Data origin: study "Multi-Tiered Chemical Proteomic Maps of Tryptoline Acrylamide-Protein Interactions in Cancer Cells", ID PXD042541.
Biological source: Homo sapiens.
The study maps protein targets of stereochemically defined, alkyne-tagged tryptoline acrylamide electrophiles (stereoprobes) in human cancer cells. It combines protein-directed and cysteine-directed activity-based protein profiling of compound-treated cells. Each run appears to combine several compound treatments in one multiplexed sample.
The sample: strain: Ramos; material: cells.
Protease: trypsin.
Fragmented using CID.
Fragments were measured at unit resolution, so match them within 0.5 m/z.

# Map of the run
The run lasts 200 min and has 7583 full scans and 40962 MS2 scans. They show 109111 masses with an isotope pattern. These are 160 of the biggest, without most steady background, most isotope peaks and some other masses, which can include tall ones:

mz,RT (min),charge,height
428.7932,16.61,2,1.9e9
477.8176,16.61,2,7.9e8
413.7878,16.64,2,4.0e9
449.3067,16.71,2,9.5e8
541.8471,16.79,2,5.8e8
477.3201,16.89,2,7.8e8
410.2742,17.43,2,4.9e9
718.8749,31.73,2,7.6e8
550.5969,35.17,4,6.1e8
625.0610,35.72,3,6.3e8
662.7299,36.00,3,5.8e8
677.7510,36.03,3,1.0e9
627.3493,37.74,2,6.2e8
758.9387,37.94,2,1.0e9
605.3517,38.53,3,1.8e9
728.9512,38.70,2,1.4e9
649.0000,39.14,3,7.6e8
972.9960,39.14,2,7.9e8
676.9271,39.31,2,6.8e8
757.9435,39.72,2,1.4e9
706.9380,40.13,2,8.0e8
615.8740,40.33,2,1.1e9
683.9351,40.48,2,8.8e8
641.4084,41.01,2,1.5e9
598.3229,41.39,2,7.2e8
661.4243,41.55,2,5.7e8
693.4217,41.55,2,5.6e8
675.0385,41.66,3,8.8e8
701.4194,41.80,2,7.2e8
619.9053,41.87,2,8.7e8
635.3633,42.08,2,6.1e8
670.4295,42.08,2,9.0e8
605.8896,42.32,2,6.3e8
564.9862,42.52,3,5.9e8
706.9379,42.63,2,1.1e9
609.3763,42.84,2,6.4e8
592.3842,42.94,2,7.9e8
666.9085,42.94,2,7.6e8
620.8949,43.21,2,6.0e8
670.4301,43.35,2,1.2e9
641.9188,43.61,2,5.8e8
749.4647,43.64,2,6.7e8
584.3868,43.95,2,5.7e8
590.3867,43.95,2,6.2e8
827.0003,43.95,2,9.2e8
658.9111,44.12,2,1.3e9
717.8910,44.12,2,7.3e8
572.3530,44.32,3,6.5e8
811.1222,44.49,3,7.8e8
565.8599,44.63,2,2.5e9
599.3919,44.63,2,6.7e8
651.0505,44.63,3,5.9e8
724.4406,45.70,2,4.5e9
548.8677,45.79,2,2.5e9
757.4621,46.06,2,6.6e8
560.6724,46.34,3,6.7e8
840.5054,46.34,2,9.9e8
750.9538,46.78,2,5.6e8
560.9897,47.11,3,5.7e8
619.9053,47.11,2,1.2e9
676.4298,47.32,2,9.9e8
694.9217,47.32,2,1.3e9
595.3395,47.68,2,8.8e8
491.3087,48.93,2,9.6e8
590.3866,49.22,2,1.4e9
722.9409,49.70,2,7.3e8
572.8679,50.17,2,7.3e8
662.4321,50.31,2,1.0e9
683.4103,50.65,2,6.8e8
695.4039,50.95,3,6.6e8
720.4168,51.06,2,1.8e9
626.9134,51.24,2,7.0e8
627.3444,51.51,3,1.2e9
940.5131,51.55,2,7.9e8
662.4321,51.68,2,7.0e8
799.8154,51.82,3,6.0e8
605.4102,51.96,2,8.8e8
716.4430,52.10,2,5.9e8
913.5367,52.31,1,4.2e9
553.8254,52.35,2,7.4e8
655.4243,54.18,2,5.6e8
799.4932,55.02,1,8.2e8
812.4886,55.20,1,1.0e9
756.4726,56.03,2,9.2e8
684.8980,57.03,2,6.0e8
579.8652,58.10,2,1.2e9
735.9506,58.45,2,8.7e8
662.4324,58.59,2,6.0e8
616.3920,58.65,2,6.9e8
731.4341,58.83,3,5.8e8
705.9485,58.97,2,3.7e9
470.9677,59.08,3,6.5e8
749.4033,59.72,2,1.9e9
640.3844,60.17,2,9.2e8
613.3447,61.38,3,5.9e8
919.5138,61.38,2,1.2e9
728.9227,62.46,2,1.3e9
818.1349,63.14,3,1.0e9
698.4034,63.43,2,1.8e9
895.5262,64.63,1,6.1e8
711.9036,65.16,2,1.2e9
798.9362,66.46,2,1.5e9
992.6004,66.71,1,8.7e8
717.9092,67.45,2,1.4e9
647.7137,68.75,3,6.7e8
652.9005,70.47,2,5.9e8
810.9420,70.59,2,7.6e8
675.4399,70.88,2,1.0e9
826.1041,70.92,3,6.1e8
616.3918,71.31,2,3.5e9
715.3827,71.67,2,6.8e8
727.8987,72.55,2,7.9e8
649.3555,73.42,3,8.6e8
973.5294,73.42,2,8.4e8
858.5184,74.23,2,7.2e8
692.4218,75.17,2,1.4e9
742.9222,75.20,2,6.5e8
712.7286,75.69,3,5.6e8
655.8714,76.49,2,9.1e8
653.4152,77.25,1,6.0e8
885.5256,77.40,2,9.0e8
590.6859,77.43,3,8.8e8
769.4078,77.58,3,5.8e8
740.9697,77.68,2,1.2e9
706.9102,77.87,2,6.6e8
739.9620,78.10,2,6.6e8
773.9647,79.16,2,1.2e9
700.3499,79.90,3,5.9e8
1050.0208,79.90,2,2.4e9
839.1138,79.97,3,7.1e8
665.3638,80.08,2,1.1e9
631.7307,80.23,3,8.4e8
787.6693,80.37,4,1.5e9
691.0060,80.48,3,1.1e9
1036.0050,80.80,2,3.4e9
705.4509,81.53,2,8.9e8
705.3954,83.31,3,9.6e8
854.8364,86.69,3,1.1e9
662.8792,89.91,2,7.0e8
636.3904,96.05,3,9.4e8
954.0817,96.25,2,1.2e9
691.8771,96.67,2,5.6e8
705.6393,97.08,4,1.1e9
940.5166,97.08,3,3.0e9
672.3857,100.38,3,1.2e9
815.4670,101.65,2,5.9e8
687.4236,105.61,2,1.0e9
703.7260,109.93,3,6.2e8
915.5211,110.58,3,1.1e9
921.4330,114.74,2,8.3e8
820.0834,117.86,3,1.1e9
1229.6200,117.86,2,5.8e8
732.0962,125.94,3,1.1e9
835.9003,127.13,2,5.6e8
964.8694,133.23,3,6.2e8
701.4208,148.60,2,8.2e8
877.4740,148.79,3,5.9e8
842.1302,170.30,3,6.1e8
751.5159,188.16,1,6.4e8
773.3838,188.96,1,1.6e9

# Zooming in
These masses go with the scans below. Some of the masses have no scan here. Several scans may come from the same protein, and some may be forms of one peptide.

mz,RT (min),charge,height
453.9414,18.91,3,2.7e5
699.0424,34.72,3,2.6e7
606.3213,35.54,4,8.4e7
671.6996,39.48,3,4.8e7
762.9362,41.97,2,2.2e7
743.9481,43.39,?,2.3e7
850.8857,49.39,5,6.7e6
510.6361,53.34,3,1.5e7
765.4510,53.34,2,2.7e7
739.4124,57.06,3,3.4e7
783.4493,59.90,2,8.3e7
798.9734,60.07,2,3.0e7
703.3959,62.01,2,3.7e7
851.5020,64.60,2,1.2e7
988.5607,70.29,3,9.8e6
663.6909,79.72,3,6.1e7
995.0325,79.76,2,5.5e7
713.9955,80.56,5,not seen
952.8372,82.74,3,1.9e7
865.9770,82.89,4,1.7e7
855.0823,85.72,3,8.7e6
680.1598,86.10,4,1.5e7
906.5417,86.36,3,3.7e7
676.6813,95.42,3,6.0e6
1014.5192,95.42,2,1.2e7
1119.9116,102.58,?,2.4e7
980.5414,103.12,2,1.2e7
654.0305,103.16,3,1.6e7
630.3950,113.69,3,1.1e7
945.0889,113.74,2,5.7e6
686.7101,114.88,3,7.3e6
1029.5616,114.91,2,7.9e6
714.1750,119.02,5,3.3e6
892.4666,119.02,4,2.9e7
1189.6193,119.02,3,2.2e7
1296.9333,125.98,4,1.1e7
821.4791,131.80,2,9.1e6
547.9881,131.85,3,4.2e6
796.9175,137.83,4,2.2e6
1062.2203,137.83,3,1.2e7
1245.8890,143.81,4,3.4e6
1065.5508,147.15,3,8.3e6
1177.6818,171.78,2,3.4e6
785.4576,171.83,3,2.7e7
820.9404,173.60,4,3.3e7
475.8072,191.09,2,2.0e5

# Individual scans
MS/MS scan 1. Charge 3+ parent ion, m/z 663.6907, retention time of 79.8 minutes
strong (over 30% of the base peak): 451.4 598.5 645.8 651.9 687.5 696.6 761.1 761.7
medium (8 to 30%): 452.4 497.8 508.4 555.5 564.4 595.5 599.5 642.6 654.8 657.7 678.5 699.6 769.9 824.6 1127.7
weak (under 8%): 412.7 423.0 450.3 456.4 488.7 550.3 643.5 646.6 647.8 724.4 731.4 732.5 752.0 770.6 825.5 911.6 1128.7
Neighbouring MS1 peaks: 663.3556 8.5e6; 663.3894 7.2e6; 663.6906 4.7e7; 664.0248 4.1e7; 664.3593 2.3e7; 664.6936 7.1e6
Plausible peptides: {"(tmtpro)-DLQYSTDYTFK(tmtpro)": "99%"}
From: Receptor-type tyrosine-protein phosphatase C (PTPRC, P08575)
Peak labels:
- 451.4: y1
- 452.4: y1 isotope
- 456.4: b5^2+
- 497.8: b6-H2O^2+
- 555.5: b7-H2O^2+
- 564.4: b7^2+
- 598.5: y2
- 599.5: y2 isotope
- 645.8: b8^2+
- 687.5: b9-H2O^2+
- 696.6: b9^2+
- 699.6: y3
- 761.1: b10-H2O^2+
- 769.9: b10^2+
- 824.6: b4
- 825.5: b4 isotope
- 911.6: b5
- 1127.7: b7
- 1128.7: b7 isotope

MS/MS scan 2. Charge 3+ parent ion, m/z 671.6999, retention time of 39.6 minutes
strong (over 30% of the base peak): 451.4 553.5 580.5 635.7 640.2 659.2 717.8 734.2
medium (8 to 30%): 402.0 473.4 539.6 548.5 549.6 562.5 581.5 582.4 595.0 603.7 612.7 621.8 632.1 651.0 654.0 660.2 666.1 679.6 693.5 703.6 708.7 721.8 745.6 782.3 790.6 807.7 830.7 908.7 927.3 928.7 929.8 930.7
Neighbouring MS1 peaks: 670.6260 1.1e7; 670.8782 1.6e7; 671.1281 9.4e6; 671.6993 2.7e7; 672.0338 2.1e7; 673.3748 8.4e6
Plausible peptides: {"(tmtpro)-FQLHDC(cam)TQVEK(tmtpro)": "99%"}
From: Receptor-type tyrosine-protein phosphatase C (PTPRC, P08575)
Peak labels:
- 451.4: y1
- 473.4: b5^2+
- 553.5: b6^2+
- 562.5: b2-H2O or y2-H2O
- 580.5: y2 or b2
- 595.0: b7-H2O^2+
- 666.1: precursor-H2O^3+
- 679.6: y3
- 693.5: b3
- 708.7: b9-H2O^2+ or y9-H2O^2+
- 717.8: y9^2+ or b9^2+
- 782.3: b10^2+
- 790.6: y4-NH3
- 807.7: y4
- 830.7: b4
- 908.7: y5

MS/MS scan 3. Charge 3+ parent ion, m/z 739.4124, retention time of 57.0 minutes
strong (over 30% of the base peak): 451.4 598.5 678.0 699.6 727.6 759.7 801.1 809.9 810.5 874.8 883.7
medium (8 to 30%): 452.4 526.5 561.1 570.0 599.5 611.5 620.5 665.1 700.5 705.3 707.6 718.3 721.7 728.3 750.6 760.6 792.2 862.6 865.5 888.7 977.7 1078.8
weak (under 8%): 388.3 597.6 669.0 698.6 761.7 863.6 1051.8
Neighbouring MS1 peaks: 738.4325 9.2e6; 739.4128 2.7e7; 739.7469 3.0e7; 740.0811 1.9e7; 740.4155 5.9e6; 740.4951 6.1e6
Relative to scan 1, this peptide measures about 227.17 Da heavier. Recurring here: scan 1's y1, y2 and y3. Moved by the same mass, divided by the ion's charge: that scan's b4 to 1051.8 (b6 here), b5^2+ to 570.0 (b7^2+ here), b7^2+ to 678.0 (b9^2+ here), b8^2+ to 759.7 (b10^2+ here), b9^2+ to 809.9 (b11^2+ here).
Plausible peptides: {"VK(tmtpro)DLQYSTDYTFK(tmtpro)": "99%"}
From: Receptor-type tyrosine-protein phosphatase C (PTPRC, P08575)
Peak labels:
- 451.4: y1
- 452.4: y1 isotope
- 526.5: b6^2+
- 561.1: b7-H2O^2+
- 570.0: b7^2+
- 598.5: y2
- 599.5: y2 isotope
- 611.5: b8-H2O^2+
- 620.5: b8^2+
- 665.1: y8^2+
- 669.0: b9-H2O^2+
- 678.0: b9^2+
- 699.6: y3
- 700.5: y3 isotope
- 750.6: b10-H2O^2+
- 759.7: b10^2+
- 801.1: b11-H2O^2+
- 809.9: b11^2+
- 862.6: y4
- 863.6: y4 isotope
- 874.8: b12-H2O^2+
- 883.7: b12^2+
- 888.7: b5
- 977.7: y5
- 1051.8: b6
- 1078.8: y6

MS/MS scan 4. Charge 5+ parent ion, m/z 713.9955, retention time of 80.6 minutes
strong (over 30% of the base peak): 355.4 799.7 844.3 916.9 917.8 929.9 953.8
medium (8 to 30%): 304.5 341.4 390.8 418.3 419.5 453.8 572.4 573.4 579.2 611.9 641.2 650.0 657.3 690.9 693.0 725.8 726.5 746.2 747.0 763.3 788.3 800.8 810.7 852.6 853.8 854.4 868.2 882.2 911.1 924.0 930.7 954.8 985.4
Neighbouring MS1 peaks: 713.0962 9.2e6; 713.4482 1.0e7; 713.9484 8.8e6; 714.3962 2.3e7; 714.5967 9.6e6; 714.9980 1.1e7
Plausible peptides: {"(tmtpro)-LPGHAGSINEVAFHPDEPIIISASSDK(tmtpro)R": "99%"}
From: U5 small nuclear ribonucleoprotein 40 kDa protein (SNRNP40, Q96DI7)
Peak labels:
- 304.5: y2^2+
- 355.4: b4^2+
- 390.8: b5^2+
- 418.3: b1
- 572.4: b3
- 573.4: b3 isotope
- 641.2: b10^2+ or y9^2+
- 657.3: y15^3+
- 693.0: b17^3+
- 746.2: y11^2+
- 799.7: b13^2+
- 810.7: y12^2+
- 868.2: b14^2+ or y13^2+
- 916.9: y14^2+ or b15^2+
- 929.9: y23^3+
- 985.4: y15^2+

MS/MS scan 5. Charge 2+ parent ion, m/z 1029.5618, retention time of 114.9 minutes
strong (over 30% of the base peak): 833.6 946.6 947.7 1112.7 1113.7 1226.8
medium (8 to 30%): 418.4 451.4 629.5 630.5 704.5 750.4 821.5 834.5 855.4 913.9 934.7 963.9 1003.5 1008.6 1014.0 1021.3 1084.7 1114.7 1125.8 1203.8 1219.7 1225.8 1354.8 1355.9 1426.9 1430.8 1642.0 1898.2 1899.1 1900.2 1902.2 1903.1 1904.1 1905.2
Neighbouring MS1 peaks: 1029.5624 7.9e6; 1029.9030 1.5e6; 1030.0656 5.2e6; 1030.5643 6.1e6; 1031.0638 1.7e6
Plausible peptides: {"(tmtpro)-LNTAEIPC(cam)PEPIMLR": "90%"}
From: Serine/threonine-protein kinase RIO1 (RIOK1, Q9BRS2)
Peak labels:
- 418.4: b1
- 629.5: y5
- 630.5: y5 isotope
- 704.5: b4
- 833.6: b5
- 834.5: b5 isotope
- 946.6: b6
- 947.7: b6 isotope
- 1112.7: y9
- 1203.8: b8
- 1225.8: y10
- 1354.8: y11

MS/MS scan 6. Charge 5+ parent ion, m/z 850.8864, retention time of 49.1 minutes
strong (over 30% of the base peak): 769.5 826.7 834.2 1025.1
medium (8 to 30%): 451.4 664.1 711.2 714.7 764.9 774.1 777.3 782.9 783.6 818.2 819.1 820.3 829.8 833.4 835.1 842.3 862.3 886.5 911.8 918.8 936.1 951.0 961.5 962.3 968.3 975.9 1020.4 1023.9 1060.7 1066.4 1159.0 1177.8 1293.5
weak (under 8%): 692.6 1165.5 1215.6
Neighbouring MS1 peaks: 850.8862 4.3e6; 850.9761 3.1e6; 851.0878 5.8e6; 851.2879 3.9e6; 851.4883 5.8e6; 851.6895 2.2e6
Plausible peptides: {"(tmtpro)-STAQQELDGK(tmtpro)PASPTPVIVASHTANK(tmtpro)EEK(tmtpro)": "99%"}
From: Coatomer subunit beta' (COPB2, P35606)
Peak labels:
- 451.4: y1
- 664.1: y6^2+
- 692.6: b4
- 711.2: y14^3+
- 714.7: y7^2+
- 777.3: y16^3+
- 782.9: y8^2+
- 820.3: b5
- 826.7: y9^2+
- 834.2: b10^2+
- 862.3: y10^2+ or y19^3+
- 911.8: y11^2+
- 961.5: b13^2+
- 968.3: y12^2+
- 1025.1: y21^3+
- 1060.7: b15^2+
- 1066.4: y14^2+
- 1159.0: b17^2+
- 1165.5: y16^2+
- 1177.8: b8
- 1215.6: b18^2+

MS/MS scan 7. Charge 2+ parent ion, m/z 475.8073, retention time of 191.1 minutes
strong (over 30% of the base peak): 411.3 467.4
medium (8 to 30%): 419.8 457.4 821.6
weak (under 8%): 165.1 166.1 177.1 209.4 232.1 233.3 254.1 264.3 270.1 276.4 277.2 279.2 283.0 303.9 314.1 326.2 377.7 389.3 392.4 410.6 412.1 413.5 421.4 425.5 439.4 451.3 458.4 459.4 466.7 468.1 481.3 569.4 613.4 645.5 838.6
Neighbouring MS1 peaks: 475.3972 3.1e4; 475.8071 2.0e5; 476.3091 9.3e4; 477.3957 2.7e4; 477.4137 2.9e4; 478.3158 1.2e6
Plausible peptides: unidentified

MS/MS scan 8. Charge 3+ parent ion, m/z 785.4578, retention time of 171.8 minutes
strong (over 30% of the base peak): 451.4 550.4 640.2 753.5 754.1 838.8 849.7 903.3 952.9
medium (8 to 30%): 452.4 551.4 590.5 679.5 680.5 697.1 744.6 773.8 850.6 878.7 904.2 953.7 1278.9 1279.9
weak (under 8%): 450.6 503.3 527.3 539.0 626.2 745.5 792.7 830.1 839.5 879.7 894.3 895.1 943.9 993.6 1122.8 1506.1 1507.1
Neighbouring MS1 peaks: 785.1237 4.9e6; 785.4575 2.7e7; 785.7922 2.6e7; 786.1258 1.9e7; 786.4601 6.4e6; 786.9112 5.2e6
Plausible peptides: {"(tmtpro)-VVDFIDEGVNIGLEVK(tmtpro)": "99%"}
From: Serine hydroxymethyltransferase, mitochondrial (SHMT2, P34897)
Peak labels:
- 451.4: y1
- 452.4: y1 isotope
- 503.3: b2
- 539.0: y7^2+
- 550.4: y2
- 551.4: y2 isotope
- 590.5: a3 or b8^2+
- 640.2: b9^2+
- 679.5: y3
- 680.5: y3 isotope
- 697.1: b10^2+
- 744.6: b11-H2O^2+
- 753.5: b11^2+
- 792.7: y4
- 838.8: b13^2+
- 849.7: y5
- 878.7: b5
- 879.7: b5 isotope
- 903.3: b14^2+
- 952.9: b15^2+
- 993.6: b6
- 1122.8: b7
- 1278.9: b9
- 1279.9: b9 isotope
- 1506.1: b11
- 1507.1: b11 isotope

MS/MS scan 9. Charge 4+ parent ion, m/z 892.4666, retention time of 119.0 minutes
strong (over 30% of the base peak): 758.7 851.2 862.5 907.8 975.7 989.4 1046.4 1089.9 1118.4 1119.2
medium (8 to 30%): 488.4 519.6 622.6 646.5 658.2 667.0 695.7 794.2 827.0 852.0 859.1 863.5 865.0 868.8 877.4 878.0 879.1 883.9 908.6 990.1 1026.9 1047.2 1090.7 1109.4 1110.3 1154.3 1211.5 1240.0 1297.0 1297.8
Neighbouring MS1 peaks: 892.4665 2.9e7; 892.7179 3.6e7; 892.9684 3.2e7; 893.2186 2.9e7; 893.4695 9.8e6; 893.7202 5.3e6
Plausible peptides: {"(tmtpro)-VELSEINGDAGSNYINASYIDGFK(tmtpro)EPR": "99%"}
From: Receptor-type tyrosine-protein phosphatase C (PTPRC, P08575)
Peak labels:
- 519.6: y6^2+
- 646.5: b3
- 695.7: b11^2+
- 758.7: y10^2+
- 794.2: y11^2+
- 827.0: y20^3+
- 851.2: y12^2+
- 862.5: b5
- 863.5: b5 isotope
- 865.0: y21^3+
- 868.8: b14-H2O^2+
- 877.4: b14^2+
- 907.8: y13^2+
- 975.7: b6
- 989.4: y14^2+
- 1026.9: b17^2+
- 1046.4: y15^2+
- 1089.9: y16^2+
- 1118.4: y17^2+
- 1211.5: y19^2+
- 1240.0: y20^2+
- 1297.0: y21^2+

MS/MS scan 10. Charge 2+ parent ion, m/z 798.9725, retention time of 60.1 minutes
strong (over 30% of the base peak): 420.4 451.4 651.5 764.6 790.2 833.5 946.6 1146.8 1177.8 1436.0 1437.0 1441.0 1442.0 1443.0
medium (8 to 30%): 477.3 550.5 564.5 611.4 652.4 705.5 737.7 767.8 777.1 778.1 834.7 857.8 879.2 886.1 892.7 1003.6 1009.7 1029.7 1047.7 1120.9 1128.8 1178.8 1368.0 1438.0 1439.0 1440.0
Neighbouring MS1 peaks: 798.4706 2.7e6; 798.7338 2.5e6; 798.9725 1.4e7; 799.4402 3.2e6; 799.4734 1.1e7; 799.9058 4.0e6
Plausible peptides: {"(tmtpro)-DGPMQITVK(tmtpro)": "99%"}
From: Proline-rich protein 11 (PRR11, Q96HE9)
Peak labels:
- 420.4: b1
- 451.4: y1
- 477.3: b2
- 550.5: y2
- 651.5: y3
- 652.4: y3 isotope
- 705.5: b4
- 764.6: y4
- 790.2: precursor-H2O^2+
- 833.5: b5
- 892.7: y5
- 946.6: b6
- 1029.7: b7-H2O
- 1047.7: b7
- 1120.9: y7
- 1128.8: b8-H2O
- 1146.8: b8
- 1177.8: y8
- 1178.8: y8 isotope

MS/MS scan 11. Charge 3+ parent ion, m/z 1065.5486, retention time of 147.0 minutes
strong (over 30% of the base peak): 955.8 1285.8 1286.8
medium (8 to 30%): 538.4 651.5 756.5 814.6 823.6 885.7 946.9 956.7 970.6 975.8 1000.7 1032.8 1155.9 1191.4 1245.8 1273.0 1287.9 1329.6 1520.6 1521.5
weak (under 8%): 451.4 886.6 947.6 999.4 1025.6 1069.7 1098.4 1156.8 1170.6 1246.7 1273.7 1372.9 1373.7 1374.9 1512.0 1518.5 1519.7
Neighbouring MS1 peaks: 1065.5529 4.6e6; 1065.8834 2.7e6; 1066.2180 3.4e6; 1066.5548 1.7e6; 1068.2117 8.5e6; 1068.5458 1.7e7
Plausible peptides: {"(tmtpro)-ELFEFVTDPSITHENMDAYLSK(tmtpro)": "99%"}
From: Serine/threonine-protein kinase RIO1 (RIOK1, Q9BRS2)
Peak labels:
- 451.4: y1
- 538.4: y2
- 651.5: y3
- 756.5: y10^2+
- 814.6: y4
- 823.6: b4
- 885.7: y5
- 886.6: y5 isotope
- 955.8: y14^2+
- 970.6: b5
- 975.8: b14^2+
- 1000.7: y6
- 1032.8: b15^2+
- 1069.7: b6
- 1098.4: b16^2+
- 1155.9: b17^2+
- 1170.6: b7
- 1191.4: b18^2+
- 1245.8: y8
- 1246.7: y8 isotope
- 1273.0: b19^2+
- 1285.8: b8
- 1286.8: b8 isotope
- 1329.6: b20^2+
- 1374.9: y9
- 1512.0: y10

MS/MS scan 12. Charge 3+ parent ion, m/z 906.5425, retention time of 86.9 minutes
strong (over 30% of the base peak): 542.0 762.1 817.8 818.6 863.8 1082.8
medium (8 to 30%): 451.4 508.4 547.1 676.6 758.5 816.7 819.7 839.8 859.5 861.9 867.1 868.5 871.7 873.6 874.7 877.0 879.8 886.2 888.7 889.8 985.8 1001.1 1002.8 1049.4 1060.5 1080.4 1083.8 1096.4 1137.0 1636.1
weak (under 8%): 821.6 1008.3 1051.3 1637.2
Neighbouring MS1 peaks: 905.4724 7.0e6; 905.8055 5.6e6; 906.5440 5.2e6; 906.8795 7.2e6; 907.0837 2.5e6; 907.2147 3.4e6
Plausible peptides: {"(tmtpro)-K(tmtpro)GNAIDEADIPPPVAIGK(tmtpro)": "90%"}
From: Coiled-coil and C2 domain-containing protein 1A (CC2D1A, Q6P1N0)
Peak labels:
- 451.4: y1
- 508.4: y2
- 542.0: y8^2+
- 547.1: b5^2+
- 762.1: b9^2+
- 818.6: b10^2+
- 867.1: b11^2+
- 871.7: y6-NH3
- 888.7: y6
- 889.8: y6 isotope
- 985.8: y7
- 1049.4: b15^2+
- 1082.8: y8
- 1083.8: y8 isotope
- 1636.1: b10
- 1637.2: b10 isotope

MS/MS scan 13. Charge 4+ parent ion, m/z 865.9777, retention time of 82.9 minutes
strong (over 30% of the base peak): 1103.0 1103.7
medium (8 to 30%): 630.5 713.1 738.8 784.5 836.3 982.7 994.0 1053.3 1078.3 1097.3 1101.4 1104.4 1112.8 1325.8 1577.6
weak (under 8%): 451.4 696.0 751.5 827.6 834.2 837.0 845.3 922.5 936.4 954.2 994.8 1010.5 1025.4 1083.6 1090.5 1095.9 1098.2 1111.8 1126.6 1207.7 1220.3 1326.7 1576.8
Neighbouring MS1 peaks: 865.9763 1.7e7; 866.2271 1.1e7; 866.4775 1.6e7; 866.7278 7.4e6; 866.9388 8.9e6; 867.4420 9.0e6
Plausible peptides: {"(tmtpro)-QTYGDIEVDLK(tmtpro)DTDK(tmtpro)SSTYTLR": "99%"}
From: Receptor-type tyrosine-protein phosphatase C (PTPRC, P08575)
Peak labels:
- 630.5: y8^2+
- 713.1: y13^3+
- 738.8: y10^2+
- 784.5: y15^3+
- 936.4: b11^2+
- 982.7: b6
- 994.0: b12^2+
- 1010.5: y21^3+
- 1083.6: a7
- 1101.4: b14^2+
- 1325.8: b9
- 1326.7: b9 isotope

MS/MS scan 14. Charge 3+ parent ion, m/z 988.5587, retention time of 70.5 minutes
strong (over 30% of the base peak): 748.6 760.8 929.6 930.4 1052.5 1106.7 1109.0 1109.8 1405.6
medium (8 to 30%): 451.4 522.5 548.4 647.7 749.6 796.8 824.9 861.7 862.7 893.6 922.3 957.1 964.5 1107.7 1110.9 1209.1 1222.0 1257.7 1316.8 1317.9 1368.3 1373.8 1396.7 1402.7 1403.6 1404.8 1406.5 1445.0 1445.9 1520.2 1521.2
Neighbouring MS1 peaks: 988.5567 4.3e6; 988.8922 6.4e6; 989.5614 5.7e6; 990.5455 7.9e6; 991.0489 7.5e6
Plausible peptides: {"(tmtpro)-QDANC(cam)VNPLGAPEK(tmtpro)LPEAK(tmtpro)": "99%"}
From: Receptor-type tyrosine-protein phosphatase C (PTPRC, P08575)
Peak labels:
- 451.4: y1
- 522.5: y2
- 548.4: b2
- 647.7: y6^2+
- 748.6: y4
- 749.6: y4 isotope
- 760.8: y8^2+
- 824.9: y10^2+
- 861.7: y5
- 862.7: y5 isotope
- 893.6: b5
- 929.6: y12^2+
- 1052.5: b14^2+
- 1106.7: b7
- 1107.7: b7 isotope
- 1109.0: b15^2+
- 1209.1: y17^2+
- 1222.0: b17^2+
- 1316.8: b9
- 1317.9: b9 isotope
- 1373.8: b10
- 1445.0: b11
- 1445.9: b11 isotope
- 1520.2: y8
- 1521.2: y8 isotope

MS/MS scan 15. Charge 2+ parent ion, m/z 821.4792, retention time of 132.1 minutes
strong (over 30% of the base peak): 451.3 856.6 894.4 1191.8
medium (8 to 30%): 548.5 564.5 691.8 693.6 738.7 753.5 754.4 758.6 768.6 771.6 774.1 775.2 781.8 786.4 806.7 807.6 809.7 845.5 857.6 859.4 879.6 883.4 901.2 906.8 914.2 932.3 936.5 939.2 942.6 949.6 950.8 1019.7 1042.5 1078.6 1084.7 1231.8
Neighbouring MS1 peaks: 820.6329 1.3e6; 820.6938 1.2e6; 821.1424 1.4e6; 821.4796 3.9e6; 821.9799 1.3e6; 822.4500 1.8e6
Plausible peptides: {"TPVLFDIYEIK(tmtpro)": "99%"}
From: Annexin A11 (ANXA11, P50995)
Peak labels:
- 451.3: y1
- 564.5: y2
- 693.6: y3
- 786.4: b7
- 856.6: y4
- 857.6: y4 isotope
- 949.6: b8
- 1078.6: b9
- 1084.7: y6
- 1191.8: b10
- 1231.8: y7

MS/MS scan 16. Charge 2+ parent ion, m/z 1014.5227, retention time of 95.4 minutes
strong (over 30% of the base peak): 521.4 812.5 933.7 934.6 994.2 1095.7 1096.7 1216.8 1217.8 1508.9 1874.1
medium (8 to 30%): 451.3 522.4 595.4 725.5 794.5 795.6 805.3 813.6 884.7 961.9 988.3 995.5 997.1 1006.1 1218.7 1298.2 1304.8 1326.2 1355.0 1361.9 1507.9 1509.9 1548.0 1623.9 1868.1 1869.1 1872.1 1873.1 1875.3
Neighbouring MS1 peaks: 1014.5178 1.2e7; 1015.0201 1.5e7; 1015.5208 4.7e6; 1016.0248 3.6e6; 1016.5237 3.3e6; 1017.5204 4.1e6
Plausible peptides: {"(tmtpro)-TDFGSPGEPQIIFC(cam)R": "90%"}
From: Receptor-type tyrosine-protein phosphatase C (PTPRC, P08575)
Peak labels:
- 521.4: b2
- 522.4: b2 isotope
- 595.4: y4
- 725.5: b4
- 794.5: b5-H2O
- 812.5: b5
- 813.6: b5 isotope
- 933.7: y7
- 1095.7: b8
- 1216.8: y10
- 1507.9: y13

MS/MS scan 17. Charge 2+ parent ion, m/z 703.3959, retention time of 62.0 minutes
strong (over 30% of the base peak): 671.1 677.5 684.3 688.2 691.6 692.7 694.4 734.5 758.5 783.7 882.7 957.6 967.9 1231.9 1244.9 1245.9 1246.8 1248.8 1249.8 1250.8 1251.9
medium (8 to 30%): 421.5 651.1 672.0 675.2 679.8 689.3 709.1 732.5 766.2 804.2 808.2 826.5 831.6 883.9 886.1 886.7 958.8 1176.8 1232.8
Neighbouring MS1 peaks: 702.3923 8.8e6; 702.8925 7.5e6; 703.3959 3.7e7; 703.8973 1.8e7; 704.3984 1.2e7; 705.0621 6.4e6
Plausible peptides: {"(tmtpro)-GSPWVSVVDR": "90%"}
From: DNA-3-methyladenine glycosylase (MPG, P29372)
Peak labels:
- 421.5: a2
- 694.4: precursor-H2O^2+
- 732.5: b4
- 831.6: b5
- 957.6: y8
- 958.8: y8 isotope
- 1231.9: b9
- 1232.8: b9 isotope

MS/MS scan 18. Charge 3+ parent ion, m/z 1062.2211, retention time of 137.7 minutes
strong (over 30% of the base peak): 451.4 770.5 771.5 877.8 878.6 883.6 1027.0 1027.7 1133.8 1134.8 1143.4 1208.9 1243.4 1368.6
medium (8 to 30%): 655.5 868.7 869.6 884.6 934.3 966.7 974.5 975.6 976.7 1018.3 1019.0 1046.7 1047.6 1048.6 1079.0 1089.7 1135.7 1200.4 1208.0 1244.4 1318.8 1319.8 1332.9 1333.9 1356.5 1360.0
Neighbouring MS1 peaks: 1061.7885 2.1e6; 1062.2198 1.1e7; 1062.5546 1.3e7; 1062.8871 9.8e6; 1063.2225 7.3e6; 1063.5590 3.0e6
Compared with scan 9, this peptide measures about 382.20 Da lighter. Recurring here: scan 9's b6, b14^2+ and b17^2+. Moved by the same mass, divided by the ion's charge: scan 9's y20^2+ to 1048.6 (y17^2+ here).
Plausible peptides: {"(tmtpro)-VELSEINGDAGSNYINASYIDGFK(tmtpro)": "90%"}
From: Receptor-type tyrosine-protein phosphatase C (PTPRC, P08575)
Peak labels:
- 451.4: y1
- 655.5: y3
- 770.5: y4
- 868.7: b14-H2O^2+
- 877.8: b14^2+
- 883.6: y5
- 884.6: y5 isotope
- 934.3: b15^2+
- 975.6: b6
- 1027.0: b17^2+
- 1046.7: y6
- 1048.6: y17^2+
- 1089.7: b7
- 1133.8: y7
- 1318.8: y9
- 1332.9: b10
- 1333.9: b10 isotope

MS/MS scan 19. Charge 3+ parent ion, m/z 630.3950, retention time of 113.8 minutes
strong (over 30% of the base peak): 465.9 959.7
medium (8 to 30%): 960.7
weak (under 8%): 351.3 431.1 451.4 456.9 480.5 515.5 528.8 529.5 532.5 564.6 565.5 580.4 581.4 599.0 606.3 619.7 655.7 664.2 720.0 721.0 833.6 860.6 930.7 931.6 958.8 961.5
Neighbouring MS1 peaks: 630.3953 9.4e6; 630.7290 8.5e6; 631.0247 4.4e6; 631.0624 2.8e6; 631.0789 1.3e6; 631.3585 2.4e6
Plausible peptides: {"(tmtpro)-TLILDVPPGVEK(tmtpro)": "90%"}
From: Receptor-type tyrosine-protein phosphatase C (PTPRC, P08575)
Peak labels:
- 451.4: y1
- 465.9: y6^2+
- 480.5: b6^2+
- 528.8: b7^2+
- 580.4: y2
- 581.4: y2 isotope
- 655.7: b10^2+
- 720.0: b11^2+
- 833.6: y5
- 860.6: b5
- 930.7: y6
- 931.6: y6 isotope
- 959.7: b6
- 960.7: b6 isotope

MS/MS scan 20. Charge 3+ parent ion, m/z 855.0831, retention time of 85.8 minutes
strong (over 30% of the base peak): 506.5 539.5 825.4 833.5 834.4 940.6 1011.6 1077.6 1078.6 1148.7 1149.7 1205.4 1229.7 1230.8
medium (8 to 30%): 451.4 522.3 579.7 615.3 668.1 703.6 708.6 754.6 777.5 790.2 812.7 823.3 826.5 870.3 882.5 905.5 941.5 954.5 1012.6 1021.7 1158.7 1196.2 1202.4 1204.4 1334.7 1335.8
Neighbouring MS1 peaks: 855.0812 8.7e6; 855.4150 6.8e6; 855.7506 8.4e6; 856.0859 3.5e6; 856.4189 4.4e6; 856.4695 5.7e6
Plausible peptides: {"(tmtpro)-SFGSAQEFAWAHDSSEYAIR": "99%"}
From: Coatomer subunit beta' (COPB2, P35606)
Peak labels:
- 506.5: b7^2+
- 522.3: y4
- 539.5: b2 or y9^2+
- 668.1: y11^2+
- 703.6: y12^2+
- 708.6: b10^2+
- 754.6: b5
- 812.7: b12^2+
- 825.4: y7
- 826.5: y7 isotope
- 870.3: b13^2+
- 882.5: b6
- 905.5: y15^2+
- 940.6: y8
- 941.5: y8 isotope
- 1011.6: b7
- 1012.6: b7 isotope
- 1021.7: b16^2+
- 1077.6: y9
- 1078.6: y9 isotope
- 1148.7: y10
- 1149.7: y10 isotope
- 1158.7: b8
- 1229.7: b9
- 1230.8: b9 isotope
- 1334.7: y11

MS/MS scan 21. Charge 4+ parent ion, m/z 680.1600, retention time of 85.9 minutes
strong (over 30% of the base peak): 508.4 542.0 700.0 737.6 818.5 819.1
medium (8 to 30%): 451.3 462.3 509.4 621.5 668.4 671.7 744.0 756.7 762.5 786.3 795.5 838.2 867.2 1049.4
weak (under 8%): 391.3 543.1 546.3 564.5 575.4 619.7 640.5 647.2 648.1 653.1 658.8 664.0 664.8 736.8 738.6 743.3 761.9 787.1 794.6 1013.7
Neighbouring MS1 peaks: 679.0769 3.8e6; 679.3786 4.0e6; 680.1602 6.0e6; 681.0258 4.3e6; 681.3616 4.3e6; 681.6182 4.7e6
Same neutral mass as scan 12, at another charge. The peaks in common include scan 12's b9^2+, b10^2+, b11^2+, b15^2+, y1, y2 and y8^2+.
Plausible peptides: {"(tmtpro)-K(tmtpro)GNAIDEADIPPPVAIGK(tmtpro)": "99%"}
From: Coiled-coil and C2 domain-containing protein 1A (CC2D1A, Q6P1N0)
Peak labels:
- 451.3: y1
- 508.4: y2
- 509.4: y2 isotope
- 542.0: y8^2+
- 621.5: y3
- 737.6: b1
- 738.6: b1 isotope
- 761.9: b9^2+
- 794.6: b2
- 818.5: b10^2+
- 867.2: b11^2+
- 1013.7: b14^2+
- 1049.4: b15^2+

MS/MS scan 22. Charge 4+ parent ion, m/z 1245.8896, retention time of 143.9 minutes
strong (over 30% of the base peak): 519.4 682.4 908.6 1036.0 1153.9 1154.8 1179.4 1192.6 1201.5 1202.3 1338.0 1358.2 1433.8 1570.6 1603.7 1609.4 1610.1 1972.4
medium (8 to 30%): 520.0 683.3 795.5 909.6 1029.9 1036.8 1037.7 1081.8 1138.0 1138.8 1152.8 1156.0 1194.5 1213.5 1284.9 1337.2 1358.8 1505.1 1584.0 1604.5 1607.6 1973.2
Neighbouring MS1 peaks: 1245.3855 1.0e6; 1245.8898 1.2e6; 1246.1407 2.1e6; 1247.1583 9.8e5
Plausible peptides: {"(tmtpro)-YVDILPYDYNRVELSEINGDAGSNYINASYIDGFK(tmtpro)EPR at M+2": "50%", "(tmtpro)-YVDILPYDYN(deam)RVELSEINGDAGSNYINASYIDGFK(tmtpro)EPR at M+1": "5%", "anything else": "45%"}
The 1 Da shift has two readings: isotope or deamidation.
From: Receptor-type tyrosine-protein phosphatase C (PTPRC, P08575), if the peptide is right
Peak labels (top candidate):
- 519.4: y6^2+
- 682.4: b3
- 683.3: b3 isotope
- 795.5: b4
- 908.6: b5
- 909.6: b5 isotope
- 1029.9: b14^2+
- 1037.7: y6
- 1138.0: b16^2+
- 1152.8: y7
- 1153.9: y18^2+
- 1194.5: b17^2+
- 1202.3: y19-H2O^2+
- 1337.2: b20^2+

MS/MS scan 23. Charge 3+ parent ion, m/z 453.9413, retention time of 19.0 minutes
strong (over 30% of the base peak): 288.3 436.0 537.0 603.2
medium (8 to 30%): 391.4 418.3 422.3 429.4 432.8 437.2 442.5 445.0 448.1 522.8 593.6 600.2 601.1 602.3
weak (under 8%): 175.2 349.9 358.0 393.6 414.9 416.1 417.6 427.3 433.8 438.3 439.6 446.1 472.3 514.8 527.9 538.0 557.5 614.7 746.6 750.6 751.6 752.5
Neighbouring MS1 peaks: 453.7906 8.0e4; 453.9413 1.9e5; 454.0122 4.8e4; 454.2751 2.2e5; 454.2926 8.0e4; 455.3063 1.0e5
Plausible peptides: {"(tmtpro)-RLPNGTELR": "85%", "anything else": "15%"}
From: DNA-3-methyladenine glycosylase (MPG, P29372)
Peak labels:
- 175.2: y1
- 288.3: y2 or y5^2+
- 448.1: precursor-H2O^3+
- 472.3: b6^2+
- 537.0: b7^2+
- 593.6: b8^2+

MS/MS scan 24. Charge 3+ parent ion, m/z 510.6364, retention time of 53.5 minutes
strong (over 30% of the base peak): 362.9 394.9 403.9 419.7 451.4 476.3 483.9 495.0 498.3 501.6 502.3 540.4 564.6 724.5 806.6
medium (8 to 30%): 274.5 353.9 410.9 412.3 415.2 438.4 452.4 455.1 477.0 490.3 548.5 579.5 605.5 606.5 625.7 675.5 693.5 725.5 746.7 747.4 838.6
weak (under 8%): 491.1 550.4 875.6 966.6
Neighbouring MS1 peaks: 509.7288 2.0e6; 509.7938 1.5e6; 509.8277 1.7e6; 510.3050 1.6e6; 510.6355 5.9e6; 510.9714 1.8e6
Plausible peptides: {"(tmtpro)-ADTTIC(cam)LK(tmtpro)": "99%"}
From: Receptor-type tyrosine-protein phosphatase C (PTPRC, P08575)
Peak labels:
- 362.9: y3^2+
- 394.9: b5-H2O^2+
- 403.9: b5^2+
- 419.7: y4^2+
- 451.4: y1
- 452.4: y1 isotope
- 483.9: b6^2+
- 540.4: b7^2+
- 564.6: y2
- 693.5: b4
- 724.5: y3
- 725.5: y3 isotope
- 806.6: b5
- 966.6: b6

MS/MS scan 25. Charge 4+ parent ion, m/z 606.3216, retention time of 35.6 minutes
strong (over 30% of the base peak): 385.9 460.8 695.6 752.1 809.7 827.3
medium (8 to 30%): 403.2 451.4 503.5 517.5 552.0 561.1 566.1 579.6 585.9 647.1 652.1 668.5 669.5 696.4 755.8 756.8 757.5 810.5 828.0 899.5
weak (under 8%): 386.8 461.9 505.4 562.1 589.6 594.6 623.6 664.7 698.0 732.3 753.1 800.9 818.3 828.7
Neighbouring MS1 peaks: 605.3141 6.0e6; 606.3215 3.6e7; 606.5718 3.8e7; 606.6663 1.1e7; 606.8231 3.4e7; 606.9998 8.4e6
Plausible peptides: {"(tmtpro)-SLYHDISGDTSGDYRK(tmtpro)": "99%"}
From: Annexin A11 (ANXA11, P50995)
Peak labels:
- 385.9: y3^2+
- 403.2: b4^2+
- 451.4: y1
- 460.8: b5^2+
- 505.4: b2
- 517.5: b6^2+
- 561.1: b7^2+
- 566.1: y7^2+
- 585.9: y13^3+
- 623.6: y8^2+
- 647.1: b9^2+
- 652.1: y9^2+
- 668.5: b3
- 669.5: b3 isotope
- 695.6: y10^2+
- 752.1: y11^2+
- 809.7: y12^2+
- 827.3: b13^2+
- 899.5: b14-H2O^2+

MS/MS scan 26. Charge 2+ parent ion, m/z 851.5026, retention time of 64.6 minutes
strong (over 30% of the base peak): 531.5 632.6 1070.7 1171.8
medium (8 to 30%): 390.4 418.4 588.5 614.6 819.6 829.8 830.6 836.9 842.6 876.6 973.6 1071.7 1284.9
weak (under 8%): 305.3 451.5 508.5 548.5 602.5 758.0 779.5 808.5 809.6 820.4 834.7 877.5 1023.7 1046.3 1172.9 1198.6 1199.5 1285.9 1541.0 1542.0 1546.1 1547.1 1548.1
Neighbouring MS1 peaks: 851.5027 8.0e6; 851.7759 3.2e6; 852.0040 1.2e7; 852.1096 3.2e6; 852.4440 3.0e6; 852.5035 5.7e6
Plausible peptides: {"(tmtpro)-LITPPPPPPSPER": "99%"}
From: Proline-rich protein 11 (PRR11, Q96HE9)
Peak labels:
- 390.4: a1
- 418.4: b1
- 531.5: b2
- 614.6: b3-H2O
- 632.6: b3
- 779.5: y7
- 808.5: b5-H2O
- 809.6: b5-NH3
- 842.6: precursor-H2O^2+
- 876.6: y8
- 973.6: y9
- 1070.7: y10
- 1071.7: y10 isotope
- 1171.8: y11
- 1172.9: y11 isotope
- 1284.9: y12
- 1285.9: y12 isotope

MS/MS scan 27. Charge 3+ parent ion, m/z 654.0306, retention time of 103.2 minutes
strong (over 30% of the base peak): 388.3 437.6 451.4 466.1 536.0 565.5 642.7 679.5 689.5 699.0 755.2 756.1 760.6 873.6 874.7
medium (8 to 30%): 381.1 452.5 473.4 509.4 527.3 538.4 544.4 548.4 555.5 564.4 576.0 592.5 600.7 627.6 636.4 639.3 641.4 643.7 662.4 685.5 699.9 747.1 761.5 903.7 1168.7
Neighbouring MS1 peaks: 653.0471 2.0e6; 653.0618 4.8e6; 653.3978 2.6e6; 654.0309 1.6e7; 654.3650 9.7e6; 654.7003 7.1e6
Plausible peptides: {"(tmtpro)-AALEALGSC(triox)LNNK(tmtpro)": "90%"}
From: Serine hydroxymethyltransferase, mitochondrial (SHMT2, P34897)
Peak labels:
- 381.1: b5^2+
- 437.6: b6^2+
- 451.4: y1
- 452.5: y1 isotope
- 466.1: b7^2+
- 509.4: b8^2+
- 544.4: y7^2+
- 548.4: y2-NH3
- 565.5: y2
- 576.0: b9-H2O^2+
- 627.6: y9-H2O^2+
- 636.4: y9^2+
- 641.4: b10^2+
- 662.4: y3-NH3
- 679.5: y3
- 689.5: b4
- 755.2: b12^2+
- 760.6: b5
- 761.5: b5 isotope
- 873.6: b6
- 874.7: b6 isotope
- 1168.7: b9

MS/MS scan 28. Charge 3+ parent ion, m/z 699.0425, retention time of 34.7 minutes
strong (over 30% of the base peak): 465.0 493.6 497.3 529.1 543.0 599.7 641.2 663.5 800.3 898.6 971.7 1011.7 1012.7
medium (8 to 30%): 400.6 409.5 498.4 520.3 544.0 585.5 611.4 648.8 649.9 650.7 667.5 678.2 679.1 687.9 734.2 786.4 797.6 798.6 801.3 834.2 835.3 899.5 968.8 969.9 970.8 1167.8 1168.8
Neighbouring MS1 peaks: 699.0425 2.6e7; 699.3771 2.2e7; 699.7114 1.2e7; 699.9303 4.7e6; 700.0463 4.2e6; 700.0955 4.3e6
Plausible peptides: {"(tmtpro)-SEAAHQGVITWNPPQR": "99%"}
From: Receptor-type tyrosine-protein phosphatase C (PTPRC, P08575)
Peak labels:
- 465.0: b6^2+
- 493.6: b7^2+ or a2
- 497.3: y4
- 498.4: y4 isotope
- 543.0: b8^2+
- 599.7: b9^2+
- 611.4: y5
- 648.8: y11^2+
- 649.9: b10^2+
- 663.5: b4
- 734.2: b11-H2O^2+
- 797.6: y6
- 800.3: b12^2+
- 898.6: y7
- 899.5: y7 isotope
- 1011.7: y8
- 1167.8: y10
- 1168.8: y10 isotope

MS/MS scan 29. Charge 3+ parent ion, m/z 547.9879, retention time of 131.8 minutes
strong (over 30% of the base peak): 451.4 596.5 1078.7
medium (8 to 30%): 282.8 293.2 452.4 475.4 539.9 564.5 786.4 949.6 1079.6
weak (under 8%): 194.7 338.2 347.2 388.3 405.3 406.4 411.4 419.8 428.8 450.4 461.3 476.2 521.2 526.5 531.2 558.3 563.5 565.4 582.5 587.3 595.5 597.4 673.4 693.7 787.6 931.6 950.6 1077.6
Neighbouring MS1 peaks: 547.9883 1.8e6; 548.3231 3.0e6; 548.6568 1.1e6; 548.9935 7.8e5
The same neutral mass as scan 15, at another charge and at about the same time. Recurring here: that scan's b7, b8, b9, y1, y2 and y3.
Plausible peptides: {"TPVLFDIYEIK(tmtpro)": "95%"}
From: Annexin A11 (ANXA11, P50995)
Peak labels:
- 282.8: y2^2+
- 347.2: y3^2+
- 428.8: y4^2+
- 451.4: y1
- 452.4: y1 isotope
- 475.4: b8^2+
- 539.9: b9^2+
- 558.3: b5
- 564.5: y2
- 565.4: y2 isotope
- 596.5: b10^2+
- 673.4: b6
- 693.7: y3
- 786.4: b7
- 787.6: b7 isotope
- 949.6: b8
- 950.6: b8 isotope
- 1078.7: b9
- 1079.6: b9 isotope

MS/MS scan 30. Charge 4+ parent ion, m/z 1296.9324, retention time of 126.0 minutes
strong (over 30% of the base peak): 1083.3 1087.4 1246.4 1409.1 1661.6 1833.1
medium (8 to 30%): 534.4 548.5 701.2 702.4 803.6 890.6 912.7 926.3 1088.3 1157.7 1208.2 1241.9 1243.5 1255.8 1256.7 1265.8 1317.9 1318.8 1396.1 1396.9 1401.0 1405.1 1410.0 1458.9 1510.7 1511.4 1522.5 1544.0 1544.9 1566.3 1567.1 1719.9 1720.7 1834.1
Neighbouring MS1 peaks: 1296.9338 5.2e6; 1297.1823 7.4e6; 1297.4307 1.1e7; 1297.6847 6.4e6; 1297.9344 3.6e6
Plausible peptides: none found

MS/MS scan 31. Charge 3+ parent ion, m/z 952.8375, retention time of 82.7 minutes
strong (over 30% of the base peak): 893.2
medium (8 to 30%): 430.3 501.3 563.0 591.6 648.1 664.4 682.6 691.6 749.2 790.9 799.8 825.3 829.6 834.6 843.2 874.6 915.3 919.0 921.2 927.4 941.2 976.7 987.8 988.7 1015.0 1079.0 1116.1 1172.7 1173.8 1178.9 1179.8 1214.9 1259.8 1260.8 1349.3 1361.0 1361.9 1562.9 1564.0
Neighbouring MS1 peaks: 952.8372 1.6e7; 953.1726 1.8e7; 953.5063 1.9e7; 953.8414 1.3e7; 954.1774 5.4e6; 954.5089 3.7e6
Plausible peptides: {"(tmtpro)-SNSAPLIHGLSDTSPVFQAEAPSAR": "99%"}
From: PPP2R1A-PPP2R2A-interacting phosphatase regulator 1 (PABIR1, Q96E09)
Peak labels:
- 430.3: y4
- 501.3: y5
- 563.0: b8^2+
- 591.6: b9^2+
- 648.1: b10^2+
- 664.4: b4
- 691.6: b11^2+
- 749.2: b12^2+
- 799.8: b13^2+
- 829.6: y8
- 843.2: b14^2+
- 874.6: b6
- 941.2: b16^2+
- 976.7: y9
- 987.8: b7
- 988.7: b7 isotope
- 1015.0: b17^2+
- 1079.0: b18^2+
- 1172.7: y11
- 1178.9: b20^2+
- 1259.8: y12
- 1260.8: y12 isotope
- 1562.9: y15
- 1564.0: y15 isotope

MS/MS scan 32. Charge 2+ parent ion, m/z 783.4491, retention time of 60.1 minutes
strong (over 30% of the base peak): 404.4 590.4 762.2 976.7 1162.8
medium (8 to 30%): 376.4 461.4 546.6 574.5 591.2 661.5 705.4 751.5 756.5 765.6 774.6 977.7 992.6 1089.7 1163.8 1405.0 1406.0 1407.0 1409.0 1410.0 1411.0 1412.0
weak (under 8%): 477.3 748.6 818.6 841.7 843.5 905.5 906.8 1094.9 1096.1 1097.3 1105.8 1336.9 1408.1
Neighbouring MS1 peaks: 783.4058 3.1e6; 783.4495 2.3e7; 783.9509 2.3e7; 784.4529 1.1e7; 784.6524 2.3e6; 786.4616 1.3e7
Plausible peptides: {"(tmtpro)-VGISSIDISQSR": "99%"}
From: Proline-rich protein 11 (PRR11, Q96HE9)
Peak labels:
- 376.4: a1
- 404.4: b1
- 461.4: b2
- 477.3: y4
- 546.6: a3
- 574.5: b3
- 590.4: y5
- 591.2: y5 isotope
- 661.5: b4
- 705.4: y6
- 748.6: b5
- 774.6: precursor-H2O^2+
- 818.6: y7
- 843.5: b6-H2O
- 905.5: y8
- 976.7: b7
- 977.7: b7 isotope
- 992.6: y9
- 1089.7: b8
- 1105.8: y10
- 1162.8: y11
- 1163.8: y11 isotope

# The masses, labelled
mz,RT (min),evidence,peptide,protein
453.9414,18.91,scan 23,(tmtpro)-RLPNGTELR,MPG
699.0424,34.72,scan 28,(tmtpro)-SEAAHQGVITWNPPQR,PTPRC
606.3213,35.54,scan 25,(tmtpro)-SLYHDISGDTSGDYRK(tmtpro),ANXA11
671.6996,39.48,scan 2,(tmtpro)-FQLHDC(cam)TQVEK(tmtpro),PTPRC
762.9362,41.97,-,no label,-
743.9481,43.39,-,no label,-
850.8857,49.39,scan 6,(tmtpro)-STAQQELDGK(tmtpro)PASPTPVIVASHTANK(tmtpro)EEK(tmtpro),COPB2
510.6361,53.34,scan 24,(tmtpro)-ADTTIC(cam)LK(tmtpro),PTPRC
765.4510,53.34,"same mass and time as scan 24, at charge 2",(tmtpro)-ADTTIC(cam)LK(tmtpro),PTPRC
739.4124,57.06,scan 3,VK(tmtpro)DLQYSTDYTFK(tmtpro),PTPRC
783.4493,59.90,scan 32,(tmtpro)-VGISSIDISQSR,PRR11
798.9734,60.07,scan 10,(tmtpro)-DGPMQITVK(tmtpro),PRR11
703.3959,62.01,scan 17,(tmtpro)-GSPWVSVVDR,MPG
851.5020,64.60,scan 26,(tmtpro)-LITPPPPPPSPER,PRR11
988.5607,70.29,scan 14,(tmtpro)-QDANC(cam)VNPLGAPEK(tmtpro)LPEAK(tmtpro),PTPRC
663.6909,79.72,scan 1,(tmtpro)-DLQYSTDYTFK(tmtpro),PTPRC
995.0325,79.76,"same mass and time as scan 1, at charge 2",(tmtpro)-DLQYSTDYTFK(tmtpro),PTPRC
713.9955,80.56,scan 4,(tmtpro)-LPGHAGSINEVAFHPDEPIIISASSDK(tmtpro)R,SNRNP40
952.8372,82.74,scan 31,(tmtpro)-SNSAPLIHGLSDTSPVFQAEAPSAR,PABIR1
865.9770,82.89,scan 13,(tmtpro)-QTYGDIEVDLK(tmtpro)DTDK(tmtpro)SSTYTLR,PTPRC
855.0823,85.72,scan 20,(tmtpro)-SFGSAQEFAWAHDSSEYAIR,COPB2
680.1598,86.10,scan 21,(tmtpro)-K(tmtpro)GNAIDEADIPPPVAIGK(tmtpro),CC2D1A
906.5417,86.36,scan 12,(tmtpro)-K(tmtpro)GNAIDEADIPPPVAIGK(tmtpro),CC2D1A
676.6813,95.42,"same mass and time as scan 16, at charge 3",(tmtpro)-TDFGSPGEPQIIFC(cam)R,PTPRC
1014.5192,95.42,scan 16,(tmtpro)-TDFGSPGEPQIIFC(cam)R,PTPRC
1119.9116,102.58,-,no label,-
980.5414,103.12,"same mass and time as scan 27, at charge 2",(tmtpro)-AALEALGSC(triox)LNNK(tmtpro),SHMT2
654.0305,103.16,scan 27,(tmtpro)-AALEALGSC(triox)LNNK(tmtpro),SHMT2
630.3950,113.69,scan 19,(tmtpro)-TLILDVPPGVEK(tmtpro),PTPRC
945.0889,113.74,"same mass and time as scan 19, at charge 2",(tmtpro)-TLILDVPPGVEK(tmtpro),PTPRC
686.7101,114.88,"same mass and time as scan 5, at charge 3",(tmtpro)-LNTAEIPC(cam)PEPIMLR,RIOK1
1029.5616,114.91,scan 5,(tmtpro)-LNTAEIPC(cam)PEPIMLR,RIOK1
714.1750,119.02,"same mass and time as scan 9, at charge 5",(tmtpro)-VELSEINGDAGSNYINASYIDGFK(tmtpro)EPR,PTPRC
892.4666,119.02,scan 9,(tmtpro)-VELSEINGDAGSNYINASYIDGFK(tmtpro)EPR,PTPRC
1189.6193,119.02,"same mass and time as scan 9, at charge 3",(tmtpro)-VELSEINGDAGSNYINASYIDGFK(tmtpro)EPR,PTPRC
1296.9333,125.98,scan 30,no label,-
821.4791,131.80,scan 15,TPVLFDIYEIK(tmtpro),ANXA11
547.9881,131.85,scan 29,TPVLFDIYEIK(tmtpro),ANXA11
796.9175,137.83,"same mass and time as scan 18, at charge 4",(tmtpro)-VELSEINGDAGSNYINASYIDGFK(tmtpro),PTPRC
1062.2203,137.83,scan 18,(tmtpro)-VELSEINGDAGSNYINASYIDGFK(tmtpro),PTPRC
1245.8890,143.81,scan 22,(tmtpro)-YVDILPYDYNRVELSEINGDAGSNYINASYIDGFK(tmtpro)EPR at M+2 (only a guess),"PTPRC, if the peptide is right"
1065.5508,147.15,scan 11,(tmtpro)-ELFEFVTDPSITHENMDAYLSK(tmtpro),RIOK1
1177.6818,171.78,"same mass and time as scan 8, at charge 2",(tmtpro)-VVDFIDEGVNIGLEVK(tmtpro),SHMT2
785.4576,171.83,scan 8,(tmtpro)-VVDFIDEGVNIGLEVK(tmtpro),SHMT2
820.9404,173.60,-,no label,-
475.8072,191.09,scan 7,no label,-

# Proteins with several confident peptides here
- Scans 1, 2, 3, 9, 13, 14, 16, 18, 19, 24 and 28: 11 peptides of Receptor-type tyrosine-protein phosphatase C (PTPRC, P08575). These scans cover residues 294-324, 387-417, 541-553, 694-720, 1081-1102 and 1257-1275 of its 1306 residues. Scan 22 may belong here too.
- Scans 5 and 11: 2 peptides of Serine/threonine-protein kinase RIO1 (RIOK1, Q9BRS2). These scans cover residues 257-271 and 380-401 of its 568 residues.
- Scans 6 and 20: 2 peptides of Coatomer subunit beta' (COPB2, P35606). These scans cover residues 387-406 and 847-875 of its 906 residues.
- Scans 8 and 27: 2 peptides of Serine hydroxymethyltransferase, mitochondrial (SHMT2, P34897). These scans cover residues 83-95 and 444-459 of its 504 residues.
- Scans 10, 26 and 32: 3 peptides of Proline-rich protein 11 (PRR11, Q96HE9). These scans cover residues 31-55 and 222-230 of its 360 residues.
- Scans 15, 25 and 29: 2 peptides of Annexin A11 (ANXA11, P50995). These scans cover residues 272-282 and 480-495 of its 505 residues.
- Scans 17 and 23: 2 peptides of DNA-3-methyladenine glycosylase (MPG, P29372). These scans cover residues 110-118 and 281-290 of its 298 residues.